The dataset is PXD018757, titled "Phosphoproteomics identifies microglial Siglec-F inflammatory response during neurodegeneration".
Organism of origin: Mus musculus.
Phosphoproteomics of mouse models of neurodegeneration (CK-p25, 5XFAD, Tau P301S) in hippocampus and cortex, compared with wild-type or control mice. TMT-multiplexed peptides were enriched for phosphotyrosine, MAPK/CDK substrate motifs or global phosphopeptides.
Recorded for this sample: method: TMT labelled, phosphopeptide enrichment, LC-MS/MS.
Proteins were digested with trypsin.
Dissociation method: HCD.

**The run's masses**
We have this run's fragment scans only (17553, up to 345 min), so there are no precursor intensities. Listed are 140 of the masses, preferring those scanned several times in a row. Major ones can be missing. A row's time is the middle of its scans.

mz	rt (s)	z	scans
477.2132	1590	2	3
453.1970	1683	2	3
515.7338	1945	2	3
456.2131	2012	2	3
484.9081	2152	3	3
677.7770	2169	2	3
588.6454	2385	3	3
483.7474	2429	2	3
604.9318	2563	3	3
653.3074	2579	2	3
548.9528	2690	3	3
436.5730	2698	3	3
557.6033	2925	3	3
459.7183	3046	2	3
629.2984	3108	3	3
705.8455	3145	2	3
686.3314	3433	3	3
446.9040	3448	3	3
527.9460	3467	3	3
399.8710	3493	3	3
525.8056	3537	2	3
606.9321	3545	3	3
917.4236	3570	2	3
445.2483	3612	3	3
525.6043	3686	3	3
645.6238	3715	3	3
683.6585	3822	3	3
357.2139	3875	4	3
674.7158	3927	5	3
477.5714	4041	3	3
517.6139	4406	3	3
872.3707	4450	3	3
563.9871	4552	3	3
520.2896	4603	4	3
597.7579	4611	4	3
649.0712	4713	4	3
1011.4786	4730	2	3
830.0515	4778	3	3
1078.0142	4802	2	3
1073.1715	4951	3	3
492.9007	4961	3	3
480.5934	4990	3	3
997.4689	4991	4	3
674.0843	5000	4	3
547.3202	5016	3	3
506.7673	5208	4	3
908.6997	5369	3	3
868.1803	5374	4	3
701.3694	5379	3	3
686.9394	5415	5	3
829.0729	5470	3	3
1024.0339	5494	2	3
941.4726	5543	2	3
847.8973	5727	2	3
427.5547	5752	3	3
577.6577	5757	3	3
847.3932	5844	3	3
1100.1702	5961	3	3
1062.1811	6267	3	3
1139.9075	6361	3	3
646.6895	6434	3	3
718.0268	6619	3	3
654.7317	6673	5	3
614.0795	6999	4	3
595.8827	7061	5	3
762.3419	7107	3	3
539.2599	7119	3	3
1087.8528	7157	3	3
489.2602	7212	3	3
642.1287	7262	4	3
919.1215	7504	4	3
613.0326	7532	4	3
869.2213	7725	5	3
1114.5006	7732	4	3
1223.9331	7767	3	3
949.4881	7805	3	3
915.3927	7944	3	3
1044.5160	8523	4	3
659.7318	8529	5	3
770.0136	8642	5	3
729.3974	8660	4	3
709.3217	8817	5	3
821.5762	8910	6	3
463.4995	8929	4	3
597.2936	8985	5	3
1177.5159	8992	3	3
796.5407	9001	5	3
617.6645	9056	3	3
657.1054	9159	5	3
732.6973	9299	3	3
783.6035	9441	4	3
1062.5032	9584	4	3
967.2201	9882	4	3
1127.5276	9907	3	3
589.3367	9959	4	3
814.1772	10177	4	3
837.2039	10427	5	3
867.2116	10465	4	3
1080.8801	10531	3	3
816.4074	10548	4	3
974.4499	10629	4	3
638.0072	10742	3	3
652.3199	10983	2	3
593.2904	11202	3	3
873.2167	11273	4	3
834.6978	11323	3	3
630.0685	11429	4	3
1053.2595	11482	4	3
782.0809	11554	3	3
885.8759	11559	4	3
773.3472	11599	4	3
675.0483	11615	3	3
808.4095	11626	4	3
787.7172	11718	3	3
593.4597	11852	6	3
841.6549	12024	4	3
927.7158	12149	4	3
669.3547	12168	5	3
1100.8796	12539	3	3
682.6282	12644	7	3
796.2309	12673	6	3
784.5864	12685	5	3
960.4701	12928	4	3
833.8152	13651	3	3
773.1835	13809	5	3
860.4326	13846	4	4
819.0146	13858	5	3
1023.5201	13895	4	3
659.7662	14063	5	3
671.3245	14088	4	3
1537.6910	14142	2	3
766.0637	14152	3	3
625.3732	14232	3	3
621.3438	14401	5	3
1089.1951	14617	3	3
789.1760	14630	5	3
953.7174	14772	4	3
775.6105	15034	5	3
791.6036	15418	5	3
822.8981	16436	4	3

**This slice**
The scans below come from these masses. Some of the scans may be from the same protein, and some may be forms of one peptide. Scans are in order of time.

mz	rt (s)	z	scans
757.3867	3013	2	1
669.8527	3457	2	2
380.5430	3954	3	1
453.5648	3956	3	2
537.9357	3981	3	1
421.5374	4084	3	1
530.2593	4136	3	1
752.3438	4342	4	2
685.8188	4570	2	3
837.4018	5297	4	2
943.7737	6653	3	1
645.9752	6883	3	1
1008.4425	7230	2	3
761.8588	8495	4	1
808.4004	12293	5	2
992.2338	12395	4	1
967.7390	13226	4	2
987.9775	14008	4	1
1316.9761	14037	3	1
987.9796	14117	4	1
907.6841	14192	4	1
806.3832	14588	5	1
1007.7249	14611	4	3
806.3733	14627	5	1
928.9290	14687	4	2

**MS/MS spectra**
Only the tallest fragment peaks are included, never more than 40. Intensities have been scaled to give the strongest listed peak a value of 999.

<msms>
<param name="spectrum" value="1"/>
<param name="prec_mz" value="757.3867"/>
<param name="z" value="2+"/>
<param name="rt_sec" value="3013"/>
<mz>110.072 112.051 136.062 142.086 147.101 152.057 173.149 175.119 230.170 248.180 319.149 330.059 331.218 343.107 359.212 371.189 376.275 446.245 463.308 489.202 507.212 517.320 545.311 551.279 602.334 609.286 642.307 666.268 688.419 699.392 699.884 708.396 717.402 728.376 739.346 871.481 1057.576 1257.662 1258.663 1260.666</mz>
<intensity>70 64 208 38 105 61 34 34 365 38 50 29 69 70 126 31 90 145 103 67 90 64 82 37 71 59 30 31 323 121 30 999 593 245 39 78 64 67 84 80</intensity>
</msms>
Explained peaks: 376.28 is y1 | 463.31 is y2 | 688.42 is y4 | 359.21 is b1 | 446.25 is b2 | 545.31 is b3 | 602.33 is b4 | 871.48 is y7-98 | 1057.58 is y9-98 | 728.38 is b6-98 | 331.22 is a1 | 517.32 is a3 | 708.40 is prec-98(2+) | 230.17 is cleaved tag
Candidate: (tmt)-ESVGGS(ph)PQSK(tmt)
Estimated confidence: 0.99

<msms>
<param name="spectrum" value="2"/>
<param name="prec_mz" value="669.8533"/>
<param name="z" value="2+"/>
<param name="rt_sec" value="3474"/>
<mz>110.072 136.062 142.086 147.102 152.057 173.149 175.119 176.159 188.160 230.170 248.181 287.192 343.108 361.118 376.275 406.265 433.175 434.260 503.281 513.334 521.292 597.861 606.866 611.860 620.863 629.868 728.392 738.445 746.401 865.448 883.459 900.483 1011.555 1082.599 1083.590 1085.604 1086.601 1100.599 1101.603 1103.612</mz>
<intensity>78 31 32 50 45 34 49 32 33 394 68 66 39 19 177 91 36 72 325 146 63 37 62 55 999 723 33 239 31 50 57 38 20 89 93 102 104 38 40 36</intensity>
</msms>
Explained peaks: 376.28 is y1 | 513.33 is y2 | 738.45 is y4 | 287.19 is b1 | 434.26 is b2 | 503.28 is b3-98 | 728.39 is b5-98 | 865.45 is b6-98 | 406.27 is a2 | 620.86 is prec-98(2+) | 110.07 is H immonium | 230.17 is cleaved tag
Candidate: (tmt)-GFS(ph)PQHK(tmt)
Estimated confidence: 0.99

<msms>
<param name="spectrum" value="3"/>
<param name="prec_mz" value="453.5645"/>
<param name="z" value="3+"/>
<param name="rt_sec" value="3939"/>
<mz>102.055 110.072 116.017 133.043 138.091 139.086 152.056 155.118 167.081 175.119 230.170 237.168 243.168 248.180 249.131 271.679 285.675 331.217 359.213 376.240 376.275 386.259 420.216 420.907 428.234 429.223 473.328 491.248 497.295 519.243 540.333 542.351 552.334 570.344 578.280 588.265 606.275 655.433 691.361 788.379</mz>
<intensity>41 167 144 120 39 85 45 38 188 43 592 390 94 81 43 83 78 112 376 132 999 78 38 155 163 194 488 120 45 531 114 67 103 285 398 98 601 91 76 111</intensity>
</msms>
Explained peaks: 376.28 is y1 | 473.33 is y2 | 237.17 is y2(2+) | 359.21 is b1 | 519.24 is b2 | 606.28 is b3 | 542.35 is y3-98 | 271.68 is y3-98(2+) | 655.43 is y4-98 | 588.27 is b3-18 | 788.38 is b5-98 | 331.22 is a1 | 491.25 is a2 | 578.28 is a3 | 420.91 is prec-98(3+) | 102.06 is E immonium | 133.04 is C(cam) immonium | 230.17 is cleaved tag
Candidate: (tmt)-EC(cam)SLS(ph)PK(tmt)
Estimated confidence: 0.99

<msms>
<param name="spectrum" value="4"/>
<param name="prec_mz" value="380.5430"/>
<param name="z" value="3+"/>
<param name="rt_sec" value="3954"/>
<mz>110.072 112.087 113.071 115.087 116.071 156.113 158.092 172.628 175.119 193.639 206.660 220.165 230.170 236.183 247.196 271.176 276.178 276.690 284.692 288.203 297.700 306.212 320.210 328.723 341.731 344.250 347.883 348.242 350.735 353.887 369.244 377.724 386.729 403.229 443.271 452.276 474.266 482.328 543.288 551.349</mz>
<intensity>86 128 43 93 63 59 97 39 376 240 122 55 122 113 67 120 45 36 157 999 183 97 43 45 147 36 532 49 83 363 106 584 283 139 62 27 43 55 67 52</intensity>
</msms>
Explained peaks: 175.12 is y1 | 288.20 is y2 | 403.23 is y3 | 474.27 is y4 | 193.64 is b1(2+) | 158.09 is y1-17 | 271.18 is y2-17 | 543.29 is y5-98 | 482.33 is b2-17 | 284.69 is b3-98(2+) | 320.21 is b4-98(2+) | 377.72 is b5-98(2+) | 347.88 is prec-98(3+) | 112.09 is R-17 immonium | 230.17 is cleaved tag
Candidate: (tmt)-RLS(ph)ADLR
Estimated confidence: 0.99

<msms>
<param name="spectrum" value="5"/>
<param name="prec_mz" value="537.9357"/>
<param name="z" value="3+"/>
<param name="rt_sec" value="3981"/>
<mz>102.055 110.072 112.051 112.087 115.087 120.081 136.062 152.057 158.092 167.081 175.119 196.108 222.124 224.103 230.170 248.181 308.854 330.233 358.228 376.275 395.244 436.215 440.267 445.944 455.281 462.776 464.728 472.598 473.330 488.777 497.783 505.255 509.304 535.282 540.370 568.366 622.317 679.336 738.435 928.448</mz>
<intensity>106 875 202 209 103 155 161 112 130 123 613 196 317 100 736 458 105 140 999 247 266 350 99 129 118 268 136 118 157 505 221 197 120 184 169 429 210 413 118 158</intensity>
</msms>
Explained peaks: 175.12 is y1 | 436.22 is y4 | 535.28 is y5 | 622.32 is y6 | 679.34 is y7 | 358.23 is b1 | 455.28 is b2 | 568.37 is b3 | 158.09 is y1-17 | 738.44 is b5-98 | 330.23 is a1 | 540.37 is a3 | 112.09 is R-17 immonium | 230.17 is cleaved tag
Candidate: (tmt)-QPLTS(ph)PGSVSSSR
Estimated confidence: 0.75
Lower-ranked matches: (tmt)-QPLT(ph)SPGSVSSSR, probability 0.20
The fragments leave the site open.

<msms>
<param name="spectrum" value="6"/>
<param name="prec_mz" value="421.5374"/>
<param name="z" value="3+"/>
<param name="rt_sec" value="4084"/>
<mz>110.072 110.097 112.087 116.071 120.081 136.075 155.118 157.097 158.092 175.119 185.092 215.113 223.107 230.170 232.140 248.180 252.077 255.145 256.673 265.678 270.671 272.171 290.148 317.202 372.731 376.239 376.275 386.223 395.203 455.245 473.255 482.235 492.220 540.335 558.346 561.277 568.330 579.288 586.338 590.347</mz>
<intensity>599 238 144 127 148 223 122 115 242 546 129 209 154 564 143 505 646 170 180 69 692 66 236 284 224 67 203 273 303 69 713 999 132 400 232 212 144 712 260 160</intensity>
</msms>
Explained peaks: 175.12 is y1 | 232.14 is y2 | 395.20 is y3 | 482.24 is y4 | 579.29 is y5 | 290.15 is y5(2+) | 317.20 is b1 | 158.09 is y1-17 | 215.11 is y2-17 | 561.28 is y5-18 | 386.22 is b2-98 | 473.26 is b3-98 | 586.34 is b4-98 | 157.10 is internal PS-28 | 185.09 is internal PS | 112.09 is R-17 immonium | 136.08 is Y immonium | 230.17 is cleaved tag
Candidate: (tmt)-SS(ph)SLPSYGR
Estimated confidence: 0.70
Lower-ranked matches: (tmt)-SSS(ph)LPSYGR, probability 0.30
The fragments leave the site open.

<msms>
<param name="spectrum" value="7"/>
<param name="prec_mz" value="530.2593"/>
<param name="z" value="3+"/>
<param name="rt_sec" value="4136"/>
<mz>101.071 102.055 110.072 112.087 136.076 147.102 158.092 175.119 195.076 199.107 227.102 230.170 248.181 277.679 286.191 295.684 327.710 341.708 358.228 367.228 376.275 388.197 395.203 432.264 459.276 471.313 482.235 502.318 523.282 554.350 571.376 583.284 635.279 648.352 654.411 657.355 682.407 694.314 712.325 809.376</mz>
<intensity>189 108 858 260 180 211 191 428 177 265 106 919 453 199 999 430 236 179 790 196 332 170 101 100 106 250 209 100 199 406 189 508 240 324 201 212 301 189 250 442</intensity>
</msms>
Explained peaks: 175.12 is y1 | 395.20 is y3 | 482.24 is y4 | 583.28 is y5 | 712.33 is y6 | 809.38 is y7 | 358.23 is b1 | 471.31 is b2 | 158.09 is y1-17 | 694.31 is y6-18 | 554.35 is b3-98 | 682.41 is b4-98 | 101.07 is Q immonium | 102.06 is E immonium | 112.09 is R-17 immonium | 136.08 is Y immonium | 230.17 is cleaved tag
Candidate: (tmt)-QLT(ph)QPETSYGR
Estimated confidence: 0.99

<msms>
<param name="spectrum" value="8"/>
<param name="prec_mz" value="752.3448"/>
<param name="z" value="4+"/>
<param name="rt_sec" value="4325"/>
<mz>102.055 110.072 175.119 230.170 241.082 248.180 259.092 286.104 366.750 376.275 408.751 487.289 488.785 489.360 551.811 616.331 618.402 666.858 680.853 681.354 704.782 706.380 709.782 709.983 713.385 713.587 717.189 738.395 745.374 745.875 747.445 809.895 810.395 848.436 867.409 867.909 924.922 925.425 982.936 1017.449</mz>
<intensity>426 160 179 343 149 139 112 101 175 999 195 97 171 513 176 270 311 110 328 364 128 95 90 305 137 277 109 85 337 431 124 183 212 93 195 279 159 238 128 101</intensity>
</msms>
Explained peaks: 376.28 is y1 | 489.36 is y2 | 618.40 is y3 | 747.45 is y4 | 487.29 is b5(2+) | 551.81 is b6(2+) | 616.33 is b7(2+) | 680.85 is b8(2+) | 745.37 is b9(2+) | 809.90 is b10(2+) | 867.41 is b11(2+) | 924.92 is b12(2+) | 241.08 is internal EE-18 | 259.09 is internal EE | 102.06 is E immonium | 230.17 is cleaved tag | 681.35 is b8(2+) iso1 | 745.88 is b9(2+) iso1 | 810.40 is b10(2+) iso1 | 867.91 is b11(2+) iso1 | 925.43 is b12(2+) iso1
Candidate: (tmt)-K(tmt)GAEEEEEEEDDDS(ph)EEEIK(tmt)
Estimated confidence: 0.99

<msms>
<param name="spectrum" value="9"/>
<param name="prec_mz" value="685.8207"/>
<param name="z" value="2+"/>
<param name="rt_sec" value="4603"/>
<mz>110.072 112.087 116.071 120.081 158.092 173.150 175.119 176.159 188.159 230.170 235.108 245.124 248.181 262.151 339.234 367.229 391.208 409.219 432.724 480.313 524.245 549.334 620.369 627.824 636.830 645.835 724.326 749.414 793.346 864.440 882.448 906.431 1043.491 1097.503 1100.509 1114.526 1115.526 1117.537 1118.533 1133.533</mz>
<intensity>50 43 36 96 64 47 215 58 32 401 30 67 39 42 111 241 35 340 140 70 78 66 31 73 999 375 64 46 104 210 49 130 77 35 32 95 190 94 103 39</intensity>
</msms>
Explained peaks: 175.12 is y1 | 262.15 is y2 | 409.22 is y3 | 524.25 is y4 | 724.33 is y6 | 367.23 is b1 | 480.31 is b2 | 158.09 is y1-17 | 245.12 is y2-17 | 391.21 is y3-18 | 793.35 is y7-98 | 906.43 is y8-98 | 549.33 is b3-98 | 620.37 is b4-98 | 749.41 is b5-98 | 864.44 is b6-98 | 432.72 is b6-98(2+) | 339.23 is a1 | 636.83 is prec-98(2+) | 235.11 is internal FS | 110.07 is H immonium | 112.09 is R-17 immonium | 120.08 is F immonium | 230.17 is cleaved tag
Candidate: (tmt)-HLS(ph)AEDFSR
Estimated confidence: 0.99

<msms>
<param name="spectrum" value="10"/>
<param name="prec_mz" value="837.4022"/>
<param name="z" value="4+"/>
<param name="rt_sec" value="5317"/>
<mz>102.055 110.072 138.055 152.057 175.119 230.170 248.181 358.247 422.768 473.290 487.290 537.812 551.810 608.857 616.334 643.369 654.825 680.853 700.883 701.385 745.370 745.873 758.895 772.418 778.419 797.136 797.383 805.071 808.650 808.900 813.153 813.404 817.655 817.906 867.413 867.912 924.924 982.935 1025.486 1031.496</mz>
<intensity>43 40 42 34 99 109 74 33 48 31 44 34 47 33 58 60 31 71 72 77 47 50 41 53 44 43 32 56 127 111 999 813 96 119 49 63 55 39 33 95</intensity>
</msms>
Relative to scan 8, this peptide measures about 340.23 Da heavier. The peaks in common include scan 8's b5(2+), b6(2+), b7(2+), b8(2+), b9(2+), b11(2+) and b12(2+).
Explained peaks: 175.12 is y1 | 608.86 is y8(2+) | 358.25 is b3(2+) | 422.77 is b4(2+) | 487.29 is b5(2+) | 551.81 is b6(2+) | 616.33 is b7(2+) | 680.85 is b8(2+) | 745.37 is b9(2+) | 867.41 is b11(2+) | 924.92 is b12(2+) | 643.37 is y9-98(2+) | 700.88 is y10-98(2+) | 102.06 is E immonium | 230.17 is cleaved tag | 701.39 is y10-98(2+) iso1 | 745.87 is b9(2+) iso1 | 867.91 is b11(2+) iso1
Candidate: (tmt)-K(tmt)GAEEEEEEEDDDS(ph)EEEIK(tmt)AIR
Estimated confidence: 0.99

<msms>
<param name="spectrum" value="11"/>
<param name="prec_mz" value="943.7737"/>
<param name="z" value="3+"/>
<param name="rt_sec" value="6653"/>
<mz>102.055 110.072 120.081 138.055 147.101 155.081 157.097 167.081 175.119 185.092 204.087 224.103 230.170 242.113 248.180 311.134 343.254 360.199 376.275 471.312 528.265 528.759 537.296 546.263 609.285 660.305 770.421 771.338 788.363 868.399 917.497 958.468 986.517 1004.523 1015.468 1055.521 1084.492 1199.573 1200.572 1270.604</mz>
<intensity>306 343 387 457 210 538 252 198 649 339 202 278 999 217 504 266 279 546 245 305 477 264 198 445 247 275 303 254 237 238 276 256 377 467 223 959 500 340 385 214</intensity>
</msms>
Explained peaks: 175.12 is y1 | 360.20 is y3 | 546.26 is y5 | 660.31 is y6 | 788.36 is y7 | 958.47 is y9 | 1055.52 is y10 | 528.27 is y10(2+) | 1270.60 is y13 | 343.25 is b1 | 471.31 is b2 | 868.40 is b5 | 1015.47 is b6 | 771.34 is y7-17 | 770.42 is b5-98 | 917.50 is b6-98 | 1004.52 is b7-98 | 1084.49 is b7-18 | 155.08 is internal PG | 157.10 is internal SP-28 | 167.08 is internal SP-18 | 185.09 is internal SP | 224.10 is internal PSG-18 | 242.11 is internal PSG | 102.06 is E immonium | 120.08 is F immonium | 230.17 is cleaved tag
Candidate: (tmt)-LQS(ph)TEFSPSGSEAGSPGLQNGEGQR
Estimated confidence: 0.70
Lower-ranked matches: (tmt)-LQST(ph)EFSPSGSEAGSPGLQNGEGQR, probability 0.30
The fragments leave the site open.

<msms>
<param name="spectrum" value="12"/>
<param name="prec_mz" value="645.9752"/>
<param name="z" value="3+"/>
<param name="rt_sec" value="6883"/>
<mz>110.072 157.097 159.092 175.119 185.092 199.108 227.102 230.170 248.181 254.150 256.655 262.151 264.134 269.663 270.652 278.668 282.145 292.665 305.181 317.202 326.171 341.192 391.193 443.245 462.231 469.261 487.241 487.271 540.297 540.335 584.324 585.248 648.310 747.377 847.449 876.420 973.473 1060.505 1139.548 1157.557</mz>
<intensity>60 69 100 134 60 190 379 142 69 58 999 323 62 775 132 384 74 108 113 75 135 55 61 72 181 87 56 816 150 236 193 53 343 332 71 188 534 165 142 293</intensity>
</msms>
Explained peaks: 175.12 is y1 | 262.15 is y2 | 391.19 is y3 | 462.23 is y4 | 648.31 is y5 | 747.38 is y6 | 973.47 is y8 | 487.24 is y8(2+) | 1157.56 is y10 | 317.20 is b1 | 585.25 is b3 | 1139.55 is y10-18 | 487.27 is b3-98 | 584.32 is b4-98 | 157.10 is internal PS-28 | 185.09 is internal PS | 199.11 is internal PE-28 | 227.10 is internal PE | 264.13 is internal PPS-18 | 282.15 is internal PPS | 326.17 is internal PEV | 159.09 is W immonium | 230.17 is cleaved tag
Candidate: (tmt)-STS(ph)PPPSPEVWAESR
Estimated confidence: 0.70
Lower-ranked matches: (tmt)-ST(ph)SPPPSPEVWAESR, probability 0.25
The fragments leave the site open.

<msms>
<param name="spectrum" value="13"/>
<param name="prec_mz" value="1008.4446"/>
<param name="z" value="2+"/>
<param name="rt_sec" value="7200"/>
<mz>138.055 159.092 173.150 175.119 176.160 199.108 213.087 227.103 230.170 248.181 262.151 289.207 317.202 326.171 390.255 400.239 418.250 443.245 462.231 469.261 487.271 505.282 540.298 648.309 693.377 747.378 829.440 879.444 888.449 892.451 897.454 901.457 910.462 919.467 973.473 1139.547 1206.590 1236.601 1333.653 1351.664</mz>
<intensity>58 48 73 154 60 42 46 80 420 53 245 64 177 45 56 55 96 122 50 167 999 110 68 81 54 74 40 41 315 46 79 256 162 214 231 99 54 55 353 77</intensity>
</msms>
Explained peaks: 175.12 is y1 | 262.15 is y2 | 462.23 is y4 | 648.31 is y5 | 747.38 is y6 | 973.47 is y8 | 317.20 is b1 | 418.25 is b2 | 1139.55 is y10-98 | 1236.60 is y11-98 | 1333.65 is y12-98 | 400.24 is b2-18 | 487.27 is b3-98 | 289.21 is a1 | 390.26 is a2 | 199.11 is internal PE-28 | 227.10 is internal PE | 326.17 is internal PEV | 159.09 is W immonium | 230.17 is cleaved tag
Candidate: (tmt)-STS(ph)PPPS(ph)PEVWAESR
Estimated confidence: 0.99

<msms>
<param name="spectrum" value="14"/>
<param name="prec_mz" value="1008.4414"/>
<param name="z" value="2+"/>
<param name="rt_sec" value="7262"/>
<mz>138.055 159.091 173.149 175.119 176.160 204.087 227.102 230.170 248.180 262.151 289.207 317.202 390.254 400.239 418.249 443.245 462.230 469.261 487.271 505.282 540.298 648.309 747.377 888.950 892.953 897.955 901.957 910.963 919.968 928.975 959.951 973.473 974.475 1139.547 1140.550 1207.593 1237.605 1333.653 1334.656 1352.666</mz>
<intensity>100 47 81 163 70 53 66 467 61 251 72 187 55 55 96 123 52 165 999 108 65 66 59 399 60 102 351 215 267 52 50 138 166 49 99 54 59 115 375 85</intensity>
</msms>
The same precursor as scan 13. The peaks in common include scan 13's b1, b2, y1, y2, y4, y5, y6 and y8.
Explained peaks: 175.12 is y1 | 262.15 is y2 | 462.23 is y4 | 648.31 is y5 | 747.38 is y6 | 973.47 is y8 | 317.20 is b1 | 418.25 is b2 | 1139.55 is y10-98 | 1333.65 is y12-98 | 400.24 is b2-18 | 487.27 is b3-98 | 289.21 is a1 | 390.25 is a2 | 159.09 is W immonium | 230.17 is cleaved tag | 974.48 is y8 iso1
Candidate: (tmt)-STS(ph)PPPS(ph)PEVWAESR
Estimated confidence: 0.98

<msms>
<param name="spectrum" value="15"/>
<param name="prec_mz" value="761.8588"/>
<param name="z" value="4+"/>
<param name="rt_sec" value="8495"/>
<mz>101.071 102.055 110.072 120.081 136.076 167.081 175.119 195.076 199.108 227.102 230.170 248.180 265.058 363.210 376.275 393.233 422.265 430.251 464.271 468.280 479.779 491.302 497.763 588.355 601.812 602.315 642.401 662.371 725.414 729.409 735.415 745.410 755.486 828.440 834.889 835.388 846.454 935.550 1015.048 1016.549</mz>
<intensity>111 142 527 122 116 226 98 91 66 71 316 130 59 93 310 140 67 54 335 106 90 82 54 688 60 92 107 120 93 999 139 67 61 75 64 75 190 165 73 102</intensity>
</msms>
Explained peaks: 376.28 is y1 | 491.30 is y2 | 588.36 is y3 | 725.41 is y4 | 363.21 is y4(2+) | 935.55 is y6 | 468.28 is y6(2+) | 393.23 is b1 | 464.27 is b2 | 662.37 is b4 | 745.41 is b5-18 | 846.45 is b6-98 | 199.11 is internal PT | 227.10 is internal PE | 265.06 is internal PS(ph) | 101.07 is Q immonium | 102.06 is E immonium | 110.07 is H immonium | 120.08 is F immonium | 136.08 is Y immonium | 230.17 is cleaved tag
Candidate: (tmt)-YAPTTT(ph)PS(ph)PEDGFEVQPLHPDK(tmt)
Estimated confidence: 0.65
Lower-ranked matches: (tmt)-YAPTT(ph)TPS(ph)PEDGFEVQPLHPDK(tmt), probability 0.25
The fragments leave the site open.

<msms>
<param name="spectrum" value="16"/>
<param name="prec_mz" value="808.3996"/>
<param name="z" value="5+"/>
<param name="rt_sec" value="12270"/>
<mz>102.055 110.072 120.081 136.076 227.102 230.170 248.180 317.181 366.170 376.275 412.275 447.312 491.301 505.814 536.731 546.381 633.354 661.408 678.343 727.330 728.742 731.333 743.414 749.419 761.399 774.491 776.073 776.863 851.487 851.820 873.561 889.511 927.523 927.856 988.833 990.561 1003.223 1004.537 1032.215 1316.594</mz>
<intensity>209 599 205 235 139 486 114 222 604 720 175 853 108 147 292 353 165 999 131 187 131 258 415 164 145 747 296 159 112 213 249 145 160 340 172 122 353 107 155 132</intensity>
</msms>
Explained peaks: no ion series assigned
Candidate: not identified

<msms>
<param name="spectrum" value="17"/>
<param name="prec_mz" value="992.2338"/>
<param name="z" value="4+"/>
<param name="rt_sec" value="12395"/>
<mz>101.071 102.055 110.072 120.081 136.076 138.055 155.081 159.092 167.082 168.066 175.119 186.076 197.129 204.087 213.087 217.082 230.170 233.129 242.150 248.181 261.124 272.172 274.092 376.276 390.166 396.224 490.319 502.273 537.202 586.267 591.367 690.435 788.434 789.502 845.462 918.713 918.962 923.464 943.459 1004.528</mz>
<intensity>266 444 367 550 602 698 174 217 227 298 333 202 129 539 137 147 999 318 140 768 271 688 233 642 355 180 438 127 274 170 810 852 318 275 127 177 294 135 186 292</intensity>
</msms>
Explained peaks: 376.28 is y1 | 490.32 is y2 | 591.37 is y3 | 690.44 is y4 | 789.50 is y5 | 788.43 is b5 | 1004.53 is b7-98 | 390.17 is internal PYE | 396.22 is internal PGLQ | 537.20 is internal PYEM(ox) | 101.07 is Q immonium | 102.06 is E immonium | 120.08 is F immonium | 136.08 is Y immonium | 230.17 is cleaved tag
Candidate: (tmt)-LQSTEFS(ph)PSGSEAGS(ph)PGLQIYPYEM(ox)LVVTNK(tmt) isolated at M+2
Estimated confidence: 0.25
Lower-ranked matches: (tmt)-LQSTEFS(ph)PS(ph)GSEAGSPGLQIYPYEM(ox)LVVTNK(tmt) isolated at M+2, probability 0.10; (tmt)-LQSTEFS(ph)PSGS(ph)EAGSPGLQIYPYEM(ox)LVVTNK(tmt) isolated at M+2, probability 0.10
The fragments leave the site open.

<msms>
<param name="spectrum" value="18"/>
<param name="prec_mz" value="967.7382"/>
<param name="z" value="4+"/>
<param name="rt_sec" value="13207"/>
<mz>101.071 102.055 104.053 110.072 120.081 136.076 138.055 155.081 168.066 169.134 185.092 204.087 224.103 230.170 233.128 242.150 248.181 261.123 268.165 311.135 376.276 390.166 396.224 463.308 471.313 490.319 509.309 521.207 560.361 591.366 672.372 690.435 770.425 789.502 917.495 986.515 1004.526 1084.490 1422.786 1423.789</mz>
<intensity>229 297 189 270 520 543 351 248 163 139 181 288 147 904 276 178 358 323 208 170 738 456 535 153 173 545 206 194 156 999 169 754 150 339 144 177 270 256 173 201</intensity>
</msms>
Explained peaks: 376.28 is y1 | 490.32 is y2 | 591.37 is y3 | 690.44 is y4 | 789.50 is y5 | 1422.79 is y10 | 471.31 is b2 | 770.43 is b5-98 | 917.50 is b6-98 | 1004.53 is b7-98 | 1084.49 is b7-18 | 155.08 is internal PG | 185.09 is internal SP | 233.13 is internal YP-28 | 242.15 is internal LQ | 261.12 is internal YP | 268.17 is internal PGL | 390.17 is internal PYE | 396.22 is internal PGLQ | 509.31 is internal PGLQI | 521.21 is internal PYEM | 672.37 is internal PGLQIY | 101.07 is Q immonium | 102.06 is E immonium | 104.05 is M immonium | 120.08 is F immonium | 136.08 is Y immonium | 230.17 is cleaved tag | 1423.79 is y10 iso1
Candidate: (tmt)-LQS(ph)TEFSPSGSEAGSPGLQIYPYEMLVVTNK(tmt)
Estimated confidence: 0.50
Lower-ranked matches: (tmt)-LQST(ph)EFSPSGSEAGSPGLQIYPYEMLVVTNK(tmt), probability 0.40
The fragments leave the site open.

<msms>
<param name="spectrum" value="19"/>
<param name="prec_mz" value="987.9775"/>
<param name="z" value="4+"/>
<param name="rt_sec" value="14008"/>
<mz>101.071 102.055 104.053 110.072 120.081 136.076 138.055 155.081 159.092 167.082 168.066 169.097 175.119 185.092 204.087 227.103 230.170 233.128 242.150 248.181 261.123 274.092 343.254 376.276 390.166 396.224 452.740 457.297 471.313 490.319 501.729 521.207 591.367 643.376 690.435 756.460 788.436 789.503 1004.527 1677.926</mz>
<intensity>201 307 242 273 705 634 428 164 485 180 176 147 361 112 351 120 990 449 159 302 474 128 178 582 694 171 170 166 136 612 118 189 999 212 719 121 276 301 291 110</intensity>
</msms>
Explained peaks: 376.28 is y1 | 490.32 is y2 | 591.37 is y3 | 690.44 is y4 | 789.50 is y5 | 343.25 is b1 | 471.31 is b2 | 788.44 is b5 | 1004.53 is b7-98 | 155.08 is internal PG | 167.08 is internal PS-18 | 185.09 is internal PS | 233.13 is internal YP-28 | 242.15 is internal LQ | 261.12 is internal YP | 390.17 is internal PYE | 396.22 is internal PGLQ | 521.21 is internal PYEM | 101.07 is Q immonium | 102.06 is E immonium | 104.05 is M immonium | 120.08 is F immonium | 136.08 is Y immonium | 230.17 is cleaved tag
Candidate: (tmt)-LQSTEFS(ph)PSGSEAGS(ph)PGLQIYPYEMLVVTNK(tmt) isolated at M+1
Estimated confidence: 0.40
Lower-ranked matches: (tmt)-LQSTEFS(ph)PS(ph)GSEAGSPGLQIYPYEMLVVTNK(tmt) isolated at M+1, probability 0.15; (tmt)-LQSTEFS(ph)PSGS(ph)EAGSPGLQIYPYEMLVVTNK(tmt) isolated at M+1, probability 0.10; (tmt)-LQSTEFS(ph)PSGSEAGSPGLQIYPY(ph)EMLVVTNK(tmt) isolated at M+1, probability 0.10
The fragments leave the site open.

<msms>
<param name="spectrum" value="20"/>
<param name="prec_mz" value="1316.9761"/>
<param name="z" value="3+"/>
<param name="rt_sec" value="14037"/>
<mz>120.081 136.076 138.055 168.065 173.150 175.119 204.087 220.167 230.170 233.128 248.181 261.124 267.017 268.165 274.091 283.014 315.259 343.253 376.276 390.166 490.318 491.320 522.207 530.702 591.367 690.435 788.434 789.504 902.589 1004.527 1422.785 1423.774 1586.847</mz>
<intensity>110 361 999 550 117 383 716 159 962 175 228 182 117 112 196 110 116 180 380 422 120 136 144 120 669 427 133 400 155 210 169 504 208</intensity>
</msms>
Explained peaks: 376.28 is y1 | 490.32 is y2 | 591.37 is y3 | 690.44 is y4 | 789.50 is y5 | 902.59 is y6 | 1422.79 is y10 | 343.25 is b1 | 788.43 is b5 | 1004.53 is b7-98 | 315.26 is a1 | 268.17 is internal PGL | 390.17 is internal PYE | 120.08 is F immonium | 136.08 is Y immonium | 230.17 is cleaved tag
Candidate: (tmt)-LQSTEFS(ph)PSGSEAGS(ph)PGLQIYPYEMLVVTNK(tmt) isolated at M+1
Estimated confidence: 0.55
Lower-ranked matches: (tmt)-LQSTEFS(ph)PS(ph)GSEAGSPGLQIYPYEMLVVTNK(tmt) isolated at M+1, probability 0.15; (tmt)-LQSTEFS(ph)PSGS(ph)EAGSPGLQIYPYEMLVVTNK(tmt) isolated at M+1, probability 0.10
The fragments leave the site open.

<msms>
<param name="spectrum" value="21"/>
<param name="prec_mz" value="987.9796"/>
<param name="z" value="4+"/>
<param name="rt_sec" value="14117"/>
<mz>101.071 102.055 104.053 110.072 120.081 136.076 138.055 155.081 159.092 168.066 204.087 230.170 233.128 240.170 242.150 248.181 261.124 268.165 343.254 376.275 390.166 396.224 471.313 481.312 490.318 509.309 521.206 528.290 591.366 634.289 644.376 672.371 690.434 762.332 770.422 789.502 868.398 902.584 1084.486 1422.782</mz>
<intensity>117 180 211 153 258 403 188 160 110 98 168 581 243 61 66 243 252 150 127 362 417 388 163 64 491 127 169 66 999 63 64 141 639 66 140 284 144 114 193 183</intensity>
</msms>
Explained peaks: 376.28 is y1 | 490.32 is y2 | 591.37 is y3 | 690.43 is y4 | 789.50 is y5 | 902.58 is y6 | 1422.78 is y10 | 343.25 is b1 | 471.31 is b2 | 868.40 is b5 | 770.42 is b5-98 | 1084.49 is b7-98 | 155.08 is internal PG | 233.13 is internal YP-28 | 242.15 is internal LQ | 261.12 is internal YP | 268.17 is internal PGL | 390.17 is internal PYE | 396.22 is internal PGLQ | 509.31 is internal PGLQI | 521.21 is internal PYEM | 634.29 is internal PYEML | 672.37 is internal PGLQIY | 101.07 is Q immonium | 102.06 is E immonium | 104.05 is M immonium | 120.08 is F immonium | 136.08 is Y immonium | 230.17 is cleaved tag
Candidate: (tmt)-LQS(ph)TEFS(ph)PSGSEAGSPGLQIYPYEMLVVTNK(tmt) isolated at M+1
Estimated confidence: 0.50
Lower-ranked matches: (tmt)-LQST(ph)EFS(ph)PSGSEAGSPGLQIYPYEMLVVTNK(tmt) isolated at M+1, probability 0.20; (tmt)-LQS(ph)TEFSPSGSEAGS(ph)PGLQIYPYEMLVVTNK(tmt) isolated at M+1, probability 0.05
The fragments leave the site open.

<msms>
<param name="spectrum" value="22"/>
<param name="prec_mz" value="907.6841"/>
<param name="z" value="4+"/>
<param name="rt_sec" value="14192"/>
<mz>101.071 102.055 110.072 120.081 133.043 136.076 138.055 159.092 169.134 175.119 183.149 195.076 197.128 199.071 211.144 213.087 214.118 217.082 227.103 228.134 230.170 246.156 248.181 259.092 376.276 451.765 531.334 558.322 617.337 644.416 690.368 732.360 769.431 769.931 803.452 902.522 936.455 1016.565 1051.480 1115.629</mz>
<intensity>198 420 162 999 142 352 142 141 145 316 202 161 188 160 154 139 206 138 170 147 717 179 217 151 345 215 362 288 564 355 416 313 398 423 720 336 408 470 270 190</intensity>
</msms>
Explained peaks: 175.12 is y1 | 246.16 is y2 | 617.34 is y7 | 732.36 is y8 | 936.46 is y10 | 1051.48 is y11 | 690.37 is b4 | 803.45 is b5 | 902.52 is b6 | 1016.57 is b7 | 1115.63 is b8 | 531.33 is a3 | 199.07 is internal SE-18 | 214.12 is internal VN | 217.08 is internal SE | 228.13 is internal LN | 259.09 is internal EE | 102.06 is E immonium | 120.08 is F immonium | 133.04 is C(cam) immonium | 230.17 is cleaved tag
Candidate: (tmt)-VTEMLVNVLNIC(cam)SDDELGSEEDGFDGATAAAR
Estimated confidence: 0.90

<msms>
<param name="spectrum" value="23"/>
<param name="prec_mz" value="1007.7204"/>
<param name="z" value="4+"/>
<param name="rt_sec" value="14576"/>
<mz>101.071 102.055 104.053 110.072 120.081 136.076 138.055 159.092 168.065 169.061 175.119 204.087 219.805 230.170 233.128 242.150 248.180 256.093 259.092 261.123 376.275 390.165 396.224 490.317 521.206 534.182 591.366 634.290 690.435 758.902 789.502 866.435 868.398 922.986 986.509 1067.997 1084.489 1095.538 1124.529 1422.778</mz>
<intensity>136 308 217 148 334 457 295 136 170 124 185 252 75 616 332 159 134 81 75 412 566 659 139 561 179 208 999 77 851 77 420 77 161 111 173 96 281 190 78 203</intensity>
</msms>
Explained peaks: 376.28 is y1 | 490.32 is y2 | 591.37 is y3 | 690.44 is y4 | 789.50 is y5 | 1422.78 is y10 | 868.40 is b5 | 1084.49 is b7-98 | 233.13 is internal YP-28 | 242.15 is internal LQ | 261.12 is internal YP | 390.17 is internal PYE | 396.22 is internal PGLQ | 521.21 is internal PYEM | 634.29 is internal PYEML | 101.07 is Q immonium | 102.06 is E immonium | 104.05 is M immonium | 120.08 is F immonium | 136.08 is Y immonium | 230.17 is cleaved tag
Candidate: (tmt)-LQS(ph)TEFS(ph)PSGSEAGS(ph)PGLQIYPYEMLVVTNK(tmt)
Estimated confidence: 0.35
Lower-ranked matches: (tmt)-LQST(ph)EFS(ph)PSGSEAGS(ph)PGLQIYPYEMLVVTNK(tmt), probability 0.15; (tmt)-LQS(ph)TEFS(ph)PS(ph)GSEAGSPGLQIYPYEMLVVTNK(tmt), probability 0.10; (tmt)-LQS(ph)TEFS(ph)PSGS(ph)EAGSPGLQIYPYEMLVVTNK(tmt), probability 0.10
The fragments leave the site open.

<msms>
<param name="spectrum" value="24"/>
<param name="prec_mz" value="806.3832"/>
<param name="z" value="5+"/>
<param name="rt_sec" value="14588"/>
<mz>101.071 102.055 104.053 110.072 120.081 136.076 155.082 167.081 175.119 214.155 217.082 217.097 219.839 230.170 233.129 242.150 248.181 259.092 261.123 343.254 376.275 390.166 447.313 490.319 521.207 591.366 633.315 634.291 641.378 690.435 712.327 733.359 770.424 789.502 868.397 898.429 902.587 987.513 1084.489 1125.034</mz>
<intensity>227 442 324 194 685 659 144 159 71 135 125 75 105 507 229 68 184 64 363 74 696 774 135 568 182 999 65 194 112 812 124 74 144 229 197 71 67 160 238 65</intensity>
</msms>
Explained peaks: 376.28 is y1 | 490.32 is y2 | 591.37 is y3 | 690.44 is y4 | 789.50 is y5 | 902.59 is y6 | 343.25 is b1 | 868.40 is b5 | 641.38 is b4-98 | 770.42 is b5-98 | 1084.49 is b7-98 | 155.08 is internal PG | 214.16 is internal LQ-28 | 217.08 is internal SE | 233.13 is internal YP-28 | 242.15 is internal LQ | 261.12 is internal YP | 390.17 is internal PYE | 521.21 is internal PYEM | 634.29 is internal PYEML | 733.36 is internal PYEMLV | 101.07 is Q immonium | 102.06 is E immonium | 104.05 is M immonium | 120.08 is F immonium | 136.08 is Y immonium | 230.17 is cleaved tag
Candidate: (tmt)-LQS(ph)TEFS(ph)PSGSEAGS(ph)PGLQIYPYEMLVVTNK(tmt)
Estimated confidence: 0.35
Lower-ranked matches: (tmt)-LQST(ph)EFS(ph)PSGSEAGS(ph)PGLQIYPYEMLVVTNK(tmt), probability 0.10; (tmt)-LQS(ph)TEFS(ph)PS(ph)GSEAGSPGLQIYPYEMLVVTNK(tmt), probability 0.10; (tmt)-LQS(ph)TEFS(ph)PSGS(ph)EAGSPGLQIYPYEMLVVTNK(tmt), probability 0.10
The fragments leave the site open.

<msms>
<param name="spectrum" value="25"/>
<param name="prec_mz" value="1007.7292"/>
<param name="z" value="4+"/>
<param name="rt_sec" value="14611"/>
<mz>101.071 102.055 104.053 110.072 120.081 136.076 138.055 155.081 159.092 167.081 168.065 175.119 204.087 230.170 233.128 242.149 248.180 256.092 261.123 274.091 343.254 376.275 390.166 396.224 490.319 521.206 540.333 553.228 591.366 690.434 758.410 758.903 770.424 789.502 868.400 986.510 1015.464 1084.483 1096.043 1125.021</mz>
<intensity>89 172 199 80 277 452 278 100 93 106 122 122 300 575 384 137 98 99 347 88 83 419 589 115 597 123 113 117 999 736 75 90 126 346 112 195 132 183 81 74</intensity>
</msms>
Explained peaks: 376.28 is y1 | 490.32 is y2 | 591.37 is y3 | 690.43 is y4 | 789.50 is y5 | 343.25 is b1 | 868.40 is b5 | 1015.46 is b6 | 540.33 is b3-98 | 770.42 is b5-98 | 1084.48 is b7-98 | 155.08 is internal PG | 233.13 is internal YP-28 | 242.15 is internal LQ | 261.12 is internal YP | 390.17 is internal PYE | 396.22 is internal PGLQ | 521.21 is internal PYEM | 553.23 is internal YPYE | 101.07 is Q immonium | 102.06 is E immonium | 104.05 is M immonium | 120.08 is F immonium | 136.08 is Y immonium | 230.17 is cleaved tag
Candidate: (tmt)-LQS(ph)TEFS(ph)PSGSEAGS(ph)PGLQIYPYEMLVVTNK(tmt)
Estimated confidence: 0.35
Lower-ranked matches: (tmt)-LQS(ph)TEFS(ph)PS(ph)GSEAGSPGLQIYPYEMLVVTNK(tmt), probability 0.10; (tmt)-LQS(ph)TEFS(ph)PSGS(ph)EAGSPGLQIYPYEMLVVTNK(tmt), probability 0.10; (tmt)-LQST(ph)EFS(ph)PSGSEAGS(ph)PGLQIYPYEMLVVTNK(tmt), probability 0.10
The fragments leave the site open.

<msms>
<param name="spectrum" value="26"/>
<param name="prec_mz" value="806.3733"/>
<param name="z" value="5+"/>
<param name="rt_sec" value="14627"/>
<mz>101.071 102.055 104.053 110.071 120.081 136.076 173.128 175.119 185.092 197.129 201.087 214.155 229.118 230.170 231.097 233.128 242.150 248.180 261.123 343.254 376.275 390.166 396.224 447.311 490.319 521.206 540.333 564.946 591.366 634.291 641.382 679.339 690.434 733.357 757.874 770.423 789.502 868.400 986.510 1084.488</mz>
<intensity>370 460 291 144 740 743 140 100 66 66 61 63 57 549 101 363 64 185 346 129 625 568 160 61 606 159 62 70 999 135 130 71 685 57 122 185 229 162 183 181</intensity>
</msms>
Explained peaks: 376.28 is y1 | 490.32 is y2 | 591.37 is y3 | 690.43 is y4 | 789.50 is y5 | 343.25 is b1 | 868.40 is b5 | 540.33 is b3-98 | 641.38 is b4-98 | 770.42 is b5-98 | 1084.49 is b7-98 | 185.09 is internal PS | 201.09 is internal EA | 214.16 is internal LQ-28 | 231.10 is internal TE | 233.13 is internal YP-28 | 242.15 is internal LQ | 261.12 is internal YP | 390.17 is internal PYE | 396.22 is internal PGLQ | 521.21 is internal PYEM | 634.29 is internal PYEML | 733.36 is internal PYEMLV | 101.07 is Q immonium | 102.06 is E immonium | 104.05 is M immonium | 120.08 is F immonium | 136.08 is Y immonium | 230.17 is cleaved tag
Candidate: (tmt)-LQS(ph)TEFS(ph)PSGSEAGS(ph)PGLQIYPYEMLVVTNK(tmt)
Estimated confidence: 0.35
Lower-ranked matches: (tmt)-LQS(ph)TEFS(ph)PS(ph)GSEAGSPGLQIYPYEMLVVTNK(tmt), probability 0.10; (tmt)-LQS(ph)TEFS(ph)PSGS(ph)EAGSPGLQIYPYEMLVVTNK(tmt), probability 0.10; (tmt)-LQS(ph)TEFS(ph)PSGSEAGSPGLQIYPY(ph)EMLVVTNK(tmt), probability 0.05
The fragments leave the site open.

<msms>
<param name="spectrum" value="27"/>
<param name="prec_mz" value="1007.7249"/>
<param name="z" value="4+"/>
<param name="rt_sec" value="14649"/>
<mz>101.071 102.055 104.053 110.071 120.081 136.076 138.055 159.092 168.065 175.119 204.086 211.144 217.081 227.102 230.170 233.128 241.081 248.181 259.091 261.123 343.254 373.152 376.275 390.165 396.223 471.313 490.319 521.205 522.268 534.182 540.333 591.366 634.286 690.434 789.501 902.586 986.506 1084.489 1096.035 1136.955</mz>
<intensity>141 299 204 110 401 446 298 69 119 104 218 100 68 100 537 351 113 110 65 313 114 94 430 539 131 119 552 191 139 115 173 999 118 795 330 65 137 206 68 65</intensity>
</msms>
Explained peaks: 376.28 is y1 | 490.32 is y2 | 591.37 is y3 | 690.43 is y4 | 789.50 is y5 | 902.59 is y6 | 343.25 is b1 | 471.31 is b2 | 540.33 is b3-98 | 1084.49 is b7-98 | 217.08 is internal SE | 233.13 is internal YP-28 | 261.12 is internal YP | 390.17 is internal PYE | 396.22 is internal PGLQ | 521.21 is internal PYEM | 634.29 is internal PYEML | 101.07 is Q immonium | 102.06 is E immonium | 104.05 is M immonium | 120.08 is F immonium | 136.08 is Y immonium | 230.17 is cleaved tag
Candidate: (tmt)-LQS(ph)TEFS(ph)PSGSEAGS(ph)PGLQIYPYEMLVVTNK(tmt)
Estimated confidence: 0.35
Lower-ranked matches: (tmt)-LQS(ph)TEFS(ph)PS(ph)GSEAGSPGLQIYPYEMLVVTNK(tmt), probability 0.10; (tmt)-LQS(ph)TEFS(ph)PSGS(ph)EAGSPGLQIYPYEMLVVTNK(tmt), probability 0.10; (tmt)-LQS(ph)TEFS(ph)PSGSEAGSPGLQIYPY(ph)EMLVVTNK(tmt), probability 0.05
The fragments leave the site open.

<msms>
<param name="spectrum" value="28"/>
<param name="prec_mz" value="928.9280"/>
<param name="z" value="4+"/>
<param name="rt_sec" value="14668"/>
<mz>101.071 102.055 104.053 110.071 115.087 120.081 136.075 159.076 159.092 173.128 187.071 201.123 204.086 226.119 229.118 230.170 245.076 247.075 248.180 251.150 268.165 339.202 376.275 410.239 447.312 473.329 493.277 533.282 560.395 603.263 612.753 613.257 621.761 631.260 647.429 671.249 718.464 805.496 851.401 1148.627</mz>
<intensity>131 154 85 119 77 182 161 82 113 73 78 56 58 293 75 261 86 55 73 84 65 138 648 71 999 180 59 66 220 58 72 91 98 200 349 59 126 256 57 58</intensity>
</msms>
Explained peaks: no ion series assigned
Candidate: no confident match

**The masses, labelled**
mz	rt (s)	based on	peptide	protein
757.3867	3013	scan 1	(tmt)-ESVGGS(ph)PQSK(tmt)	Dmtn
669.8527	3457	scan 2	(tmt)-GFS(ph)PQHK(tmt)	Ppp3ca
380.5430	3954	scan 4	(tmt)-RLS(ph)ADLR	Mast3
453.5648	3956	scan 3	(tmt)-EC(cam)SLS(ph)PK(tmt)	Dmtn
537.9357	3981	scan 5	(tmt)-QPLTS(ph)PGSVSSSR (site uncertain)	Dmtn
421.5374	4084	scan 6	(tmt)-SS(ph)SLPSYGR (site uncertain)	Dmtn
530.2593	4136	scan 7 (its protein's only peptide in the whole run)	(tmt)-QLT(ph)QPETSYGR	Dbnl (rests on one peptide)
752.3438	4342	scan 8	(tmt)-K(tmt)GAEEEEEEEDDDS(ph)EEEIK(tmt)	Dmtn
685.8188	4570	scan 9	(tmt)-HLS(ph)AEDFSR	Dmtn
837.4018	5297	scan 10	(tmt)-K(tmt)GAEEEEEEEDDDS(ph)EEEIK(tmt)AIR	Dmtn
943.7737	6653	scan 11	(tmt)-LQS(ph)TEFSPSGSEAGSPGLQNGEGQR (site uncertain)	Dmtn
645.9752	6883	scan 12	(tmt)-STS(ph)PPPSPEVWAESR (site uncertain)	Dmtn
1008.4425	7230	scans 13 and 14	(tmt)-STS(ph)PPPS(ph)PEVWAESR	Dmtn
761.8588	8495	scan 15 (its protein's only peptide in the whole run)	(tmt)-YAPTTT(ph)PS(ph)PEDGFEVQPLHPDK(tmt) (site uncertain)	Slc6a9 (rests on one peptide)
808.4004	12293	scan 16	unknown	-
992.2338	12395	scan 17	(tmt)-LQSTEFS(ph)PSGSEAGS(ph)PGLQIYPYEM(ox)LVVTNK(tmt) isolated at M+2 (only a guess)	a variant or close relative of Dmtn, if the peptide is right
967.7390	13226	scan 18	(tmt)-LQS(ph)TEFSPSGSEAGSPGLQIYPYEMLVVTNK(tmt) (site uncertain)	a variant or close relative of Dmtn
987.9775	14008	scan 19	(tmt)-LQSTEFS(ph)PSGSEAGS(ph)PGLQIYPYEMLVVTNK(tmt) isolated at M+1 (only a guess)	a variant or close relative of Dmtn, if the peptide is right
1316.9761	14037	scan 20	(tmt)-LQSTEFS(ph)PSGSEAGS(ph)PGLQIYPYEMLVVTNK(tmt) isolated at M+1 (uncertain)	a variant or close relative of Dmtn, if the peptide is right
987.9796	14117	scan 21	(tmt)-LQS(ph)TEFS(ph)PSGSEAGSPGLQIYPYEMLVVTNK(tmt) isolated at M+1 (uncertain)	a variant or close relative of Dmtn, if the peptide is right
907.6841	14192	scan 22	(tmt)-VTEMLVNVLNIC(cam)SDDELGSEEDGFDGATAAAR	Ppp3ca
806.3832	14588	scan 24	(tmt)-LQS(ph)TEFS(ph)PSGSEAGS(ph)PGLQIYPYEMLVVTNK(tmt) (only a guess)	a variant or close relative of Dmtn, if the peptide is right
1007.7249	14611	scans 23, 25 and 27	(tmt)-LQS(ph)TEFS(ph)PSGSEAGS(ph)PGLQIYPYEMLVVTNK(tmt) (only a guess)	a variant or close relative of Dmtn, if the peptide is right
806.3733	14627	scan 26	(tmt)-LQS(ph)TEFS(ph)PSGSEAGS(ph)PGLQIYPYEMLVVTNK(tmt) (only a guess)	a variant or close relative of Dmtn, if the peptide is right
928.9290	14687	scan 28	unknown	-

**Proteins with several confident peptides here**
- Scans 1, 3, 5, 6, 8, 9, 10, 11, 12, 13, 14 and 18: 10 peptides of Dematin (Dmtn, Q9WV69) or of its close relatives. Scans 17, 19, 20, 21, 23, 24, 25, 26 and 27 may belong here too.
- Scans 2 and 22: 2 peptides of Protein phosphatase 3 catalytic subunit alpha (Ppp3ca, P63328). These scans cover residues 361-392 and 460-466 of its 521 residues.